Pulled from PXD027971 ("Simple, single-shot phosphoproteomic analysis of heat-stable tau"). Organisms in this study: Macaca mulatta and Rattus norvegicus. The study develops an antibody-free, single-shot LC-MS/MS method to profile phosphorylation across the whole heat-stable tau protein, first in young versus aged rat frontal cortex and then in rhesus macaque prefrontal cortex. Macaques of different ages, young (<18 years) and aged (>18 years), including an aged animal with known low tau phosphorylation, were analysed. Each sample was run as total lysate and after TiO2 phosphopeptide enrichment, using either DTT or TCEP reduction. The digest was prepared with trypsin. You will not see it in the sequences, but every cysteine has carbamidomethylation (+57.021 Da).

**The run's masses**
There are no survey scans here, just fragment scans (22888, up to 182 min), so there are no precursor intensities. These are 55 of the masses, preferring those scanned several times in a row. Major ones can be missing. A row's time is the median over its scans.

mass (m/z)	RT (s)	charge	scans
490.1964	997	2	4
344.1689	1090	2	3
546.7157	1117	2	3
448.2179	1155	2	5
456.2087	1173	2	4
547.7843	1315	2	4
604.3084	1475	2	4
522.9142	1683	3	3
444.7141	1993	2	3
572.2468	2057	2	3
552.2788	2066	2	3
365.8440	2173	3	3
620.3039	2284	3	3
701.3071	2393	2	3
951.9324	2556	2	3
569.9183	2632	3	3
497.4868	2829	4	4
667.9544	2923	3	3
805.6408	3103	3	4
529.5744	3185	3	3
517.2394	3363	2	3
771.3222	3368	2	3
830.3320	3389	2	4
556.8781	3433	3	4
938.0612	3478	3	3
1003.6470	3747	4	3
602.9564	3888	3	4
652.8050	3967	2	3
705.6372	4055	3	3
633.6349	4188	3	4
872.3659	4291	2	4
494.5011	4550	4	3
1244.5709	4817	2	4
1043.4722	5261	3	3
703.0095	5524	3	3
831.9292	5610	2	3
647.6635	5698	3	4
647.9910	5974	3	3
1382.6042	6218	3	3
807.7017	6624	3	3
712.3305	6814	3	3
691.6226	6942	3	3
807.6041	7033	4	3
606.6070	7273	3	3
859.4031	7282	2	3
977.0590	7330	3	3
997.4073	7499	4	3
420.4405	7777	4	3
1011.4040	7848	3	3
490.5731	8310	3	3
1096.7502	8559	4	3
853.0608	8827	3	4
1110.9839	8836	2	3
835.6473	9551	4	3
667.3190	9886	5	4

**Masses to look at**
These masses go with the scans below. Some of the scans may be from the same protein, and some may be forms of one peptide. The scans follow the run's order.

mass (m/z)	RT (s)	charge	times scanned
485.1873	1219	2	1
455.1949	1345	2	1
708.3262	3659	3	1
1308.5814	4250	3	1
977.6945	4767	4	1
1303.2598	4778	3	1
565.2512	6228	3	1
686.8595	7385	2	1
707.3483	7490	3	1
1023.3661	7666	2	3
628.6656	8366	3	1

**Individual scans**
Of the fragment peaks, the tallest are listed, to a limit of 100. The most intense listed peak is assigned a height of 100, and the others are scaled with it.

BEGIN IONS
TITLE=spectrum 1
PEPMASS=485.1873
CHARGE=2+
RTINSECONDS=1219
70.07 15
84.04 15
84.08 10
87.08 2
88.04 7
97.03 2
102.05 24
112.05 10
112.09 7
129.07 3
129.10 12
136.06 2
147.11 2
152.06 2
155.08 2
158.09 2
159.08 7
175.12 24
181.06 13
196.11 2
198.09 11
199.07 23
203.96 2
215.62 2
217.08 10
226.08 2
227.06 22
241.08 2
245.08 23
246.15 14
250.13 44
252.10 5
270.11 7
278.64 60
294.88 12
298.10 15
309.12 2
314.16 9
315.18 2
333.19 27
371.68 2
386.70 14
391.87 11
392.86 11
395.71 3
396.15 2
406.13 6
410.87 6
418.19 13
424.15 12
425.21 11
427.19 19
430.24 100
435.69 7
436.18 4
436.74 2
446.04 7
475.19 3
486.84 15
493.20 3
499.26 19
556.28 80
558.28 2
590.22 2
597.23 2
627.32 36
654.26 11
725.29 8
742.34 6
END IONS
Ions assigned:
- 175.12: y1 +R
- 246.15: y2 +A
- 333.19: y3 +S
- 430.24: y4 +P
- 215.62: y4^2+
- 597.23: y5 +S(+79.97)
- 654.26: y6 +G
- 725.29: y7 +A
- 245.08: b2 +ED
- 158.09: y1-NH3
- 315.18: y3-H2O
- 499.26: y5-H3PO4
- 250.13: y5-H3PO4^2+
- 556.28: y6-H3PO4
- 278.64: y6-H3PO4^2+
- 627.32: y7-H3PO4
- 314.16: y7-H3PO4^2+
- 742.34: y8-H3PO4
- 371.68: y8-H3PO4^2+
- 227.06: b2-H2O
- 298.10: b3-H2O
- 102.05: a1
- 217.08: a2
- 129.07: internal AG
- 159.08: internal SA
- 70.07: imm. P
- 84.04: imm. E-H2O
- 88.04: imm. D
- 112.09: imm. R-NH3
Potential peptides:
1. EDAGS(+79.97)PSAR, 99%
Protein: non-specific serine/threonine protein kinase (rCG_54042, A6JB87, Rattus norvegicus)

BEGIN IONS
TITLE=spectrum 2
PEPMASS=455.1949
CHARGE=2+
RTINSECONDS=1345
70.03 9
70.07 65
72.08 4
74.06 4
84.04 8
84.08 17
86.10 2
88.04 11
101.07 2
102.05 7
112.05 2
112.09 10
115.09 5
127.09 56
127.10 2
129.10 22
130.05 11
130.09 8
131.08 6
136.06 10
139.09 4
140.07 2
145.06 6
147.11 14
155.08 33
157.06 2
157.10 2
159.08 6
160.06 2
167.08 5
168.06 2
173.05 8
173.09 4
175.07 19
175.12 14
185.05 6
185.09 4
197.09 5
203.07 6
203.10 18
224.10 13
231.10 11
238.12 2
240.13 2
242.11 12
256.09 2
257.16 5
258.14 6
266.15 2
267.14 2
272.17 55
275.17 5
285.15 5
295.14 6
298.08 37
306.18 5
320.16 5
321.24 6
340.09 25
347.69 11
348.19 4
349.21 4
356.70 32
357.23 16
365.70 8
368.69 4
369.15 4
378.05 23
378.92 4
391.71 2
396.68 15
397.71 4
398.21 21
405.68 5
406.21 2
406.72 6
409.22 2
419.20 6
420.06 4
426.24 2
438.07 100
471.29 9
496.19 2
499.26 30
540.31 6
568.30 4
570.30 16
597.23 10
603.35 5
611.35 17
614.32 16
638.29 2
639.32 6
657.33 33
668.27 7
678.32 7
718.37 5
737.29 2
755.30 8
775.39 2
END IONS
Ions assigned:
- 175.12: y1 +R
- 272.17: y2 +P
- 496.19: y4 +GS(+79.97)
- 597.23: y5 +T
- 668.27: y6 +A
- 755.30: y7 +S
- 155.08: b2 +GP
- 242.11: b3 +S
- 398.21: y4-H3PO4
- 499.26: y5-H3PO4
- 570.30: y6-H3PO4
- 657.33: y7-H3PO4
- 737.29: y7-H2O
- 369.15: y7-H2O^2+
- 224.10: b3-H2O
- 295.14: b4-H2O
- 127.09: a2
- 70.07: imm. P
- 74.06: imm. T
- 112.09: imm. R-NH3
Potential peptides:
1. GPSATGS(+79.97)PR, 99%
Protein: non-specific serine/threonine protein kinase (rCG_54042, A6JB87, Rattus norvegicus)

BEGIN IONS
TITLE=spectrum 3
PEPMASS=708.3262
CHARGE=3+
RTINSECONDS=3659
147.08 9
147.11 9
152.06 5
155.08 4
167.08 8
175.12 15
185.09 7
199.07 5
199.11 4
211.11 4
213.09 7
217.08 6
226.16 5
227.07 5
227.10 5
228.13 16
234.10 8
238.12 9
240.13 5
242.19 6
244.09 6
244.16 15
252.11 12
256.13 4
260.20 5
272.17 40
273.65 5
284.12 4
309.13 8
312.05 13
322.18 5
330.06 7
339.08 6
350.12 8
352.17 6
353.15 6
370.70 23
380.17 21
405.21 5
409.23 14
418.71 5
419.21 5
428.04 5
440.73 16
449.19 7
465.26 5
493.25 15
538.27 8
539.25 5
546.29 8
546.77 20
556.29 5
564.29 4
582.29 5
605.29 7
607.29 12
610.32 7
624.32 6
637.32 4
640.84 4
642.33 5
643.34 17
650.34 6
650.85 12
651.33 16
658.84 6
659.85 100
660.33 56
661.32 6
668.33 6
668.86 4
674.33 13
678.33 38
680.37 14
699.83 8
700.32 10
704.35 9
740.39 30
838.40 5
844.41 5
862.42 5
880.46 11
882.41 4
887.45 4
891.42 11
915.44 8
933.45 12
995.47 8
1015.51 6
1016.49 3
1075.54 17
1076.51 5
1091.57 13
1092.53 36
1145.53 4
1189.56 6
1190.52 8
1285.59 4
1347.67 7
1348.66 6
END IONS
Ions assigned:
- 175.12: y1 +R
- 272.17: y2 +P
- 409.23: y3 +H
- 546.29: y4 +H
- 273.65: y4^2+
- 643.34: y5 +P
- 322.18: y5^2+
- 740.39: y6 +P
- 370.70: y6^2+
- 1190.52: y10
- 252.11: b3 +GGH
- 309.13: b4 +G
- 380.17: b5 +A
- 493.25: b6 +I
- 607.29: b7 +N
- 678.33: b8 +A
- 862.42: b10 +PS
- 933.45: b11 +A
- 1145.53: b13 +PD
- 405.21: y7-H3PO4^2+
- 880.46: y8-H3PO4
- 440.73: y8-H3PO4^2+
- 1092.53: y10-H3PO4
- 546.77: y10-H3PO4^2+
- 582.29: y11-H3PO4^2+
- 674.33: y13-H3PO4^2+
- 887.45: y18-H3PO4^2+
- 234.10: b3-H2O
- 844.41: b10-H2O
- 915.44: b11-H2O
- 1285.59: b15-H3PO4
- 352.17: a5
- 465.26: a6
- 650.34: a8
- 167.08: internal PS-H2O
- 185.09: internal PS
- 213.09: internal PD
- 228.13: internal IN
- 238.12: internal APS-H2O
- 256.13: internal APS
- 284.12: internal APD
Potential peptides:
1. GGHGAINAPSAPDAS(+79.97)PPHHPR, 99%
Protein: non-specific serine/threonine protein kinase (rCG_54042, A6JB87, Rattus norvegicus)

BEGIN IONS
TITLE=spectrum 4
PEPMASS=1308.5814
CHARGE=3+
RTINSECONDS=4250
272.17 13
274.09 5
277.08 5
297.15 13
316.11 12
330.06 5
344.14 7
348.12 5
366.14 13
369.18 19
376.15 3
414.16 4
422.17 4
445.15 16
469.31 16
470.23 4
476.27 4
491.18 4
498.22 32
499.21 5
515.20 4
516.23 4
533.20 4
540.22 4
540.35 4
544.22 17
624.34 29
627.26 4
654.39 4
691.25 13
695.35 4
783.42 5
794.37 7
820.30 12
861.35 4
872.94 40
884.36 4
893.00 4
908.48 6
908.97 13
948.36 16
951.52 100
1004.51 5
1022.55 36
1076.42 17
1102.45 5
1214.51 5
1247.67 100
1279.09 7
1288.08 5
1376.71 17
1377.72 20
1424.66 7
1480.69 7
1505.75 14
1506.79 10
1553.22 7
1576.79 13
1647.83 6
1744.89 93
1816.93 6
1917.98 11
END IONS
Ions assigned:
- 469.31: y4
- 540.35: y5 +A
- 654.39: y6 +N
- 783.42: y7 +E
- 951.52: y9 +PA
- 476.27: y9^2+
- 1022.55: y10 +A
- 1247.67: y12 +PQ
- 624.34: y12^2+
- 1376.71: y13 +E
- 1505.75: y14 +E
- 1576.79: y15 +A
- 1647.83: y16 +A
- 1744.89: y17 +P
- 872.94: y17^2+
- 1424.66: y30^2+
- 316.11: b3 +AED
- 445.15: b4 +E
- 544.22: b5 +V
- 691.25: b6 +M(+15.99)
- 820.30: b7 +E
- 948.36: b9 +GA
- 1076.42: b10 +Q
- 627.26: b6-CH4SO
- 884.36: b9-CH4SO
- 516.23: a5
- 277.08: internal M(+15.99)E
- 297.15: internal PQA
- 344.14: internal DEV
- 369.18: internal PAAE
- 376.15: internal EVM(+15.99)
- 491.18: internal DEVM(+15.99)
- 498.22: internal PAAEE
- 1377.72: y13 isotope
Potential peptides:
1. AEDEVM(+15.99)EGAQGGEDAATGDSATAPAAEEPQAPAENAPKPK, 99%
Protein: Nucleosome assembly protein 1-like 5 (Nap1l5, Q5PPG6, Rattus norvegicus)

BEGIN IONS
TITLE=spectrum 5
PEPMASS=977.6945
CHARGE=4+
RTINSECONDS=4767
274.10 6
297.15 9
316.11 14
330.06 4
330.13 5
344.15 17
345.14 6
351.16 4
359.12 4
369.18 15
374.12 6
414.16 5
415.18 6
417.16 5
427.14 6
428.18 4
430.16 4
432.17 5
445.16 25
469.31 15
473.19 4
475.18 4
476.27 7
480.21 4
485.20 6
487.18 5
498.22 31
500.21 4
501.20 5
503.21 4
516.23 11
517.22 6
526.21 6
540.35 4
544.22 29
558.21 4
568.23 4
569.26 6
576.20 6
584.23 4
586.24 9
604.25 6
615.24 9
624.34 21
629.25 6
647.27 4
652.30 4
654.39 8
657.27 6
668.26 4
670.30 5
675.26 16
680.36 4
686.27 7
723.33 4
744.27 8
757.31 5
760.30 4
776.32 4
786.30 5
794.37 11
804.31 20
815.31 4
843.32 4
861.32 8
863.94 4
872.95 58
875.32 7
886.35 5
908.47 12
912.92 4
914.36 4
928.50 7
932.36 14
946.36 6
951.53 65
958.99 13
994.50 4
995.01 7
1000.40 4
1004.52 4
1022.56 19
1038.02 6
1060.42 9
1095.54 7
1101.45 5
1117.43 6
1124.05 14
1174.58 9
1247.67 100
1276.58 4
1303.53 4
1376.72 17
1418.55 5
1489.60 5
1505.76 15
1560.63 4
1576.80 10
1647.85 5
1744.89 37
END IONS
Compared with scan 4, the neutral mass is about 15.97 Da lighter. Shared peaks include scan 4's y12, y12^2+, y13, y14, y15, y16, y17 and y17^2+. Shifted by that mass: scan 4's b6 to 675.26.
Ions assigned:
- 469.31: y4
- 540.35: y5 +A
- 654.39: y6 +N
- 951.53: y9 +PAE
- 476.27: y9^2+
- 1022.56: y10 +A
- 1247.67: y12 +PQ
- 624.34: y12^2+
- 1376.72: y13 +E
- 1505.76: y14 +E
- 1576.80: y15 +A
- 1647.85: y16 +A
- 1744.89: y17 +P
- 872.95: y17^2+
- 908.47: y18^2+ +A
- 958.99: y19^2+ +T
- 994.50: y20^2+ +A
- 1038.02: y21^2+ +S
- 1095.54: y22^2+ +D
- 1124.05: y23^2+ +G
- 1174.58: y24^2+ +T
- 316.11: b3 +AED
- 445.16: b4 +E
- 544.22: b5 +V
- 675.26: b6 +M
- 804.31: b7 +E
- 861.32: b8 +G
- 932.36: b9 +A
- 1060.42: b10 +Q
- 1303.53: b13 +GGE
- 1418.55: b14 +D
- 1560.63: b16 +AA
- 863.94: y17-H2O^2+
- 526.21: b5-H2O
- 786.30: b7-H2O
- 843.32: b8-H2O
- 914.36: b9-H2O
- 417.16: a4
- 516.23: a5
- 647.27: a6
- 776.32: a7
- 274.10: internal TGD
- 297.15: internal PQA
- 330.13: internal AEE
- 344.15: internal DEV
- 359.12: internal GGED
- 369.18: internal PAAE
- 374.12: internal EDE
- 473.19: internal EDEV
- 475.18: internal DEVM
- 498.22: internal PAAEE
Potential peptides:
1. AEDEVMEGAQGGEDAATGDSATAPAAEEPQAPAENAPKPK, 99%
Protein: Nucleosome assembly protein 1-like 5 (Nap1l5, Q5PPG6, Rattus norvegicus)

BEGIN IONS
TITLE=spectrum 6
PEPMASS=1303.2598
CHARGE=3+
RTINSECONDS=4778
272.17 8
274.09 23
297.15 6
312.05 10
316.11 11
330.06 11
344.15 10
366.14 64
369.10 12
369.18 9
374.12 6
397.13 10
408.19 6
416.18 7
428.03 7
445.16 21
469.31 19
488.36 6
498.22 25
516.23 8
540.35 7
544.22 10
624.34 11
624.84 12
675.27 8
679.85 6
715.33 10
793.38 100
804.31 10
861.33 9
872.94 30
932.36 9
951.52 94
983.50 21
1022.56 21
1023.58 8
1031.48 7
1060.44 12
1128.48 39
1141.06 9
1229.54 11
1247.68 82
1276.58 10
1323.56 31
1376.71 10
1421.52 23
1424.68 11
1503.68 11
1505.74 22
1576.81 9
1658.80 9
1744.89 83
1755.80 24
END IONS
The same neutral mass as scan 5, at another charge and at about the same time. The peaks in common include that scan's y10, y12, y12^2+, y13, y14, y15, y17 and y17^2+.
Ions assigned:
- 469.31: y4
- 540.35: y5 +A
- 951.52: y9
- 1022.56: y10 +A
- 1247.68: y12 +PQ
- 624.34: y12^2+
- 1376.71: y13 +E
- 1505.74: y14 +E
- 1576.81: y15 +A
- 1744.89: y17 +PA
- 872.94: y17^2+
- 1424.68: y30^2+
- 316.11: b3 +AED
- 445.16: b4 +E
- 544.22: b5 +V
- 675.27: b6 +M
- 804.31: b7 +E
- 861.33: b8 +G
- 932.36: b9 +A
- 1060.44: b10 +Q
- 679.85: y13-H2O^2+
- 516.23: a5
- 297.15: internal PQA
- 344.15: internal DEV
- 369.18: internal PAAE
- 374.12: internal EDE
- 498.22: internal PAAEE
- 624.84: y12^2+ isotope
Potential peptides:
1. AEDEVMEGAQGGEDAATGDSATAPAAEEPQAPAENAPKPK, 90%
Protein: Nucleosome assembly protein 1-like 5 (Nap1l5, Q5PPG6, Rattus norvegicus)

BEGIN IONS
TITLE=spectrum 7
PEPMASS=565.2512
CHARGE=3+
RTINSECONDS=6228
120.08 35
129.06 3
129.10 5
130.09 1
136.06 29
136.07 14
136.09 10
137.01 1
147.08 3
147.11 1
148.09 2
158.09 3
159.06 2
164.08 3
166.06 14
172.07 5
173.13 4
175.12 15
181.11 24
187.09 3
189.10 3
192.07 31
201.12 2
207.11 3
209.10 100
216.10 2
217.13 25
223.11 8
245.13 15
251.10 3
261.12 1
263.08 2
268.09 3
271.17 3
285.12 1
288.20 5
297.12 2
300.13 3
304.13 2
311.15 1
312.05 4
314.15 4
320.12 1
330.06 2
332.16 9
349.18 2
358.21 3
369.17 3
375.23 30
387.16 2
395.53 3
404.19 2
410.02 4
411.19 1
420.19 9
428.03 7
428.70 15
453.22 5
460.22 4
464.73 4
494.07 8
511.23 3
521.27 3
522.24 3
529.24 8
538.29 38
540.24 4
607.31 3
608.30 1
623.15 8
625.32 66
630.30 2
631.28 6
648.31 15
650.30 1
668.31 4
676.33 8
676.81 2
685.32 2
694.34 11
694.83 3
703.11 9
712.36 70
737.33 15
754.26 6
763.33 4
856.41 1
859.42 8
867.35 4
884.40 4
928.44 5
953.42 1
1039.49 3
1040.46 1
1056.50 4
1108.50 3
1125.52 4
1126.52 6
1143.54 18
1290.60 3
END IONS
Ions assigned:
- 175.12: y1 +R
- 288.20: y2 +I
- 375.23: y3 +S
- 538.29: y4 +Y
- 625.32: y5 +S
- 712.36: y6 +S
- 859.42: y7 +F
- 209.10: b2 +AH
- 453.22: b4 +PF
- 668.31: b6 +SQ
- 158.09: y1-NH3
- 271.17: y2-NH3
- 358.21: y3-NH3
- 521.27: y4-NH3
- 607.31: y5-H2O
- 608.30: y5-NH3
- 928.44: y8-H3PO4
- 464.73: y8-H3PO4^2+
- 1056.50: y9-H3PO4
- 1143.54: y10-H3PO4
- 1290.60: y11-H3PO4
- 522.24: b5-H2O
- 650.30: b6-H2O
- 737.33: b7-H3PO4
- 369.17: b7-H3PO4^2+
- 884.40: b8-H3PO4
- 181.11: a2
- 173.13: internal SI-CO
- 201.12: internal SI
- 216.10: internal SQ
- 217.13: internal PF-CO
- 223.11: internal SY-CO
- 245.13: internal PF
- 251.10: internal SY
- 314.15: internal PFS-H2O
- 332.16: internal PFS
- 460.22: internal PFSQ
- 120.08: imm. F
- 136.07: imm. Y
Potential peptides:
1. AHPFSQS(+79.97)FSSYSIR, 99%
Protein: Tumor protein D52-like 2, isoform CRA_b (Tpd52l2, A6KM07, Rattus norvegicus)

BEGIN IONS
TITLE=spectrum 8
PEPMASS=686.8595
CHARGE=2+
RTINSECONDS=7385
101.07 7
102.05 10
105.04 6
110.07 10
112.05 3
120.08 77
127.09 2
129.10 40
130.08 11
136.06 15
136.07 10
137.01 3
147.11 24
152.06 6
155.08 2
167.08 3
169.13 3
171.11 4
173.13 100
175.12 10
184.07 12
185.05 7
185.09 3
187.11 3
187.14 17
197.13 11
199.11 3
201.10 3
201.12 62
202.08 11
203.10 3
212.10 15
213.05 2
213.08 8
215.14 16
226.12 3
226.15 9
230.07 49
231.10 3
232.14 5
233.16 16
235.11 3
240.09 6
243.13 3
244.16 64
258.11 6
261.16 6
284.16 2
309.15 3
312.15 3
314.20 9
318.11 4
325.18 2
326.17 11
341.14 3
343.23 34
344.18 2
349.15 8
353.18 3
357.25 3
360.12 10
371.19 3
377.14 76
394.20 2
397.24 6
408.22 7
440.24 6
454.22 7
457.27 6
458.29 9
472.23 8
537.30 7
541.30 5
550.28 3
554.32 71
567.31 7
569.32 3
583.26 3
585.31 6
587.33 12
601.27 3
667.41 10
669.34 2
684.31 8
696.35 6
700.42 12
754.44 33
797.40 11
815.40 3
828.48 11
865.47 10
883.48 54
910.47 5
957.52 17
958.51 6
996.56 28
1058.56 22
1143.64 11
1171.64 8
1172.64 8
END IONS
Ions assigned:
- 147.11: y1 +K
- 343.23: y3 +PV
- 457.27: y4 +N
- 554.32: y5 +P
- 667.41: y6 +L
- 754.44: y7 +S
- 883.48: y8 +E
- 996.56: y9 +I
- 1143.64: y10 +F
- 230.07: b2 +ND
- 377.14: b3 +F
- 129.10: y1-H2O
- 130.08: y1-NH3
- 440.24: y4-NH3
- 537.30: y5-NH3
- 865.47: y8-H2O
- 213.05: b2-NH3
- 360.12: b3-NH3
- 202.08: a2
- 349.15: a3
- 169.13: internal PV-CO
- 197.13: internal PV
- 212.10: internal PN
- 215.14: internal IE-CO
- 233.16: internal FI-CO
- 243.13: internal IE
- 261.16: internal FI
- 309.15: internal PNP
- 325.18: internal LPN
- 408.22: internal PNPV
- 102.05: imm. E
- 120.08: imm. F
Potential peptides:
1. NDFIESLPNPVK, 95%
Protein: Nucleosome assembly protein 1-like 5 (Nap1l5, Q5PPG6, Rattus norvegicus)
Apparently also in the isolation window: SILTEQLETIPK (2+, m/z 686.39): b2 201.12, y2 244.16, b3 314.20, y3 357.25, y4 458.29, y5 587.33, y6 700.42, y7 828.48, y9 1058.56

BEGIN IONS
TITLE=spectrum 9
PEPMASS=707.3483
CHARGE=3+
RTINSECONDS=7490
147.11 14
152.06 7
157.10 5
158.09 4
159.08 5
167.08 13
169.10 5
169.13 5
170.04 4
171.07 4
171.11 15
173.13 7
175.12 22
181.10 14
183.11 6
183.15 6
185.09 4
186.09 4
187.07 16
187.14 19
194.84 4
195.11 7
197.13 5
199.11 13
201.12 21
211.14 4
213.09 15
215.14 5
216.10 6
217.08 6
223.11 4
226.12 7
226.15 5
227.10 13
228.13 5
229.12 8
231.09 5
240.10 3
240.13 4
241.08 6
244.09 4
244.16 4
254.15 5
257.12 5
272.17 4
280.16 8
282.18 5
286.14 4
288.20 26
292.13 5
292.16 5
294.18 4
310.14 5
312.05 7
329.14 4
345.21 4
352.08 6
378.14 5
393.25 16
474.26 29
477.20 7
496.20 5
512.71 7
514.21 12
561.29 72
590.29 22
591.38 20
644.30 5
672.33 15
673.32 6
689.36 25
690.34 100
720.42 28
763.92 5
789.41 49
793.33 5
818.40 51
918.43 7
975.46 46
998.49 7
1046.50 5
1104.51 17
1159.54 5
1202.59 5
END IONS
Ions assigned:
- 175.12: y1 +R
- 288.20: y2 +L
- 474.26: y4 +GE
- 561.29: y5 +S
- 690.34: y6 +E
- 789.41: y7 +V
- 975.46: y9 +GE
- 1104.51: y10 +E
- 211.14: b2 +LP
- 378.14: b3 +S(+79.97)
- 590.29: b5 +IV
- 689.36: b6 +V
- 818.40: b7 +E
- 158.09: y1-NH3
- 672.33: y6-H2O
- 280.16: b3-H3PO4
- 393.25: b4-H3PO4
- 591.38: b6-H3PO4
- 720.42: b7-H3PO4
- 998.49: b9-H2O
- 183.15: a2
- 159.08: internal EG-CO
- 171.11: internal PT-CO
- 181.10: internal PT-H2O
- 187.07: internal EG
- 199.11: internal PT
- 201.12: internal VE-CO
- 213.09: internal TE-H2O
- 217.08: internal ES
- 227.10: internal EP
- 229.12: internal VE
- 231.09: internal TE
- 286.14: internal GEV
- 477.20: internal PS(+79.97)IV
- 514.21: internal PTEGE
Potential peptides:
1. LPS(+79.97)IVVEPTEGEVESGELR, 90%
Protein: Protein LBH (EGK_05195, G7N9R7, Macaca mulatta)

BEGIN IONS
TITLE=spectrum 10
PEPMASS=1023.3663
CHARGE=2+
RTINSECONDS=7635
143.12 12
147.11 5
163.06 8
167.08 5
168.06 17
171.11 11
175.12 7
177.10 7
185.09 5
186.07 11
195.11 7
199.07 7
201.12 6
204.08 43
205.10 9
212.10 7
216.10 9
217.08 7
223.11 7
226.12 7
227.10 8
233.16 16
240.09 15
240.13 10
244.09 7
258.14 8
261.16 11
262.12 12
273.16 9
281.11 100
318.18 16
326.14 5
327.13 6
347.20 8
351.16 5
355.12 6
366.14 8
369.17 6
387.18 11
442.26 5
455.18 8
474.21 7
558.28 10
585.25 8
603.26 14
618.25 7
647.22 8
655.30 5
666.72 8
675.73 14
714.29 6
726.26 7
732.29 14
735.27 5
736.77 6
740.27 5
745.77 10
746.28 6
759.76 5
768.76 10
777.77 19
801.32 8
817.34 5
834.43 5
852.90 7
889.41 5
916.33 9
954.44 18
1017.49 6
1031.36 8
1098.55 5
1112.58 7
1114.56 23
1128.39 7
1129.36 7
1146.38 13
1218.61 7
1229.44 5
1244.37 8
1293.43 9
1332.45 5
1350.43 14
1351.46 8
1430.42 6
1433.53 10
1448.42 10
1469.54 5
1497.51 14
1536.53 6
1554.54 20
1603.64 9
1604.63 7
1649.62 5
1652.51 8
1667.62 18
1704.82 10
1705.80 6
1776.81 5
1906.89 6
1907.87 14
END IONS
Ions assigned:
- 281.11: y2 +FD
- 655.30: y6
- 258.14: b2 +KE
- 387.18: b3 +E
- 474.21: b4 +S
- 603.26: b5 +E
- 732.29: b6 +E
- 1244.37: b10
- 1448.42: b12 +M(+15.99)G
- 1652.51: b14 +FG
- 240.13: b2-H2O
- 369.17: b3-H2O
- 585.25: b5-H2O
- 714.29: b6-H2O
- 801.32: b7-H3PO4
- 916.33: b8-H3PO4
- 1031.36: b9-H3PO4
- 1146.38: b10-H3PO4
- 1293.43: b11-H3PO4
- 647.22: b11-H3PO4^2+
- 1350.43: b12-H3PO4
- 1430.42: b12-H2O
- 675.73: b12-H3PO4^2+
- 1497.51: b13-H3PO4
- 1554.54: b14-H3PO4
- 777.77: b14-H3PO4^2+
- 1667.62: b15-H3PO4
- 262.12: internal GFG
- 318.18: internal FGL
Potential peptides:
1. KEESEES(+79.97)DDDM(+15.99)GFGLFD, 99%
Protein: Large ribosomal subunit protein P2 (RPLP2, F7BM66, Macaca mulatta)

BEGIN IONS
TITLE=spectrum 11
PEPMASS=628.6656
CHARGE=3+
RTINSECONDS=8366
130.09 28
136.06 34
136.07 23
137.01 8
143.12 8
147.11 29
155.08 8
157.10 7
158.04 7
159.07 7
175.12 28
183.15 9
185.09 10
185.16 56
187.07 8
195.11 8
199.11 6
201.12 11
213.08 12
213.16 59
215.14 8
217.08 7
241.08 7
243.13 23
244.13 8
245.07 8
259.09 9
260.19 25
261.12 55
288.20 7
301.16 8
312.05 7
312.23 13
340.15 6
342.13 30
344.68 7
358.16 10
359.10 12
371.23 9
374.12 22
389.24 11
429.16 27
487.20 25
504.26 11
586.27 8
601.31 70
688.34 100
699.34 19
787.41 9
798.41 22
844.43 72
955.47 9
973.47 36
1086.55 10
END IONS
Ions assigned:
- 147.11: y1 +K
- 260.19: y2 +L
- 389.24: y3 +E
- 504.26: y4 +D
- 601.31: y5 +P
- 301.16: y5^2+
- 688.34: y6 +S
- 344.68: y6^2+
- 787.41: y7 +V
- 844.43: y8 +G
- 973.47: y9 +E
- 1086.55: y10 +L
- 213.16: b2 +LV
- 312.23: b3 +V
- 798.41: b7
- 130.09: y1-NH3
- 371.23: y3-H2O
- 955.47: y9-H2O
- 185.16: a2
- 157.10: internal GV
- 159.07: internal EG-CO
- 185.09: internal SP
- 187.07: internal EG
- 213.08: internal PD
- 215.14: internal EL-CO
- 217.08: internal DE-CO
- 241.08: internal EE-H2O
- 243.13: internal EL
- 244.13: internal GVS
- 245.07: internal DE
- 259.09: internal EE
- 340.15: internal LDE-H2O
- 342.13: internal PDE
- 358.16: internal LDE
- 374.12: internal DEE
- 429.16: internal SPDE
- 487.20: internal LDEE
Potential peptides:
1. LVVLDEELEGVSPDELK, 99%
Protein: Glia maturation factor beta (Gmfb, Q63228, Rattus norvegicus)

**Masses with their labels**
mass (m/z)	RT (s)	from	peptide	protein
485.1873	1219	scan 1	EDAGS(+79.97)PSAR	non-specific serine/threonine protein kinase (A6JB87)
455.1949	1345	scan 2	GPSATGS(+79.97)PR	non-specific serine/threonine protein kinase (A6JB87)
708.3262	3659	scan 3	GGHGAINAPSAPDAS(+79.97)PPHHPR	non-specific serine/threonine protein kinase (A6JB87)
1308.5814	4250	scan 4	AEDEVM(+15.99)EGAQGGEDAATGDSATAPAAEEPQAPAENAPKPK	Nap1l5
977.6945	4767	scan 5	AEDEVMEGAQGGEDAATGDSATAPAAEEPQAPAENAPKPK	Nap1l5
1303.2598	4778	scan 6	AEDEVMEGAQGGEDAATGDSATAPAAEEPQAPAENAPKPK	Nap1l5
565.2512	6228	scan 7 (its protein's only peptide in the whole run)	AHPFSQS(+79.97)FSSYSIR	Tpd52l2 (rests on one peptide)
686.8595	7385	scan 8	NDFIESLPNPVK	Nap1l5
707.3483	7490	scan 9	LPS(+79.97)IVVEPTEGEVESGELR	Protein LBH (G7N9R7)
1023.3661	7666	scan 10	KEESEES(+79.97)DDDM(+15.99)GFGLFD	RPLP2
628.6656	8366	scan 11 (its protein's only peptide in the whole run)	LVVLDEELEGVSPDELK	Gmfb (rests on one peptide)

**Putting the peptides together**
- Scans 1, 2 and 3: 3 peptides of non-specific serine/threonine protein kinase (rCG_54042, A6JB87, Rattus norvegicus). These scans cover residues 691-699, 1049-1057 and 1123-1143 of its 1234 residues.
- Scans 4, 5, 6 and 8: 2 peptides of Nucleosome assembly protein 1-like 5 (Nap1l5, Q5PPG6, Rattus norvegicus). These scans cover residues 14-65 of its 155 residues.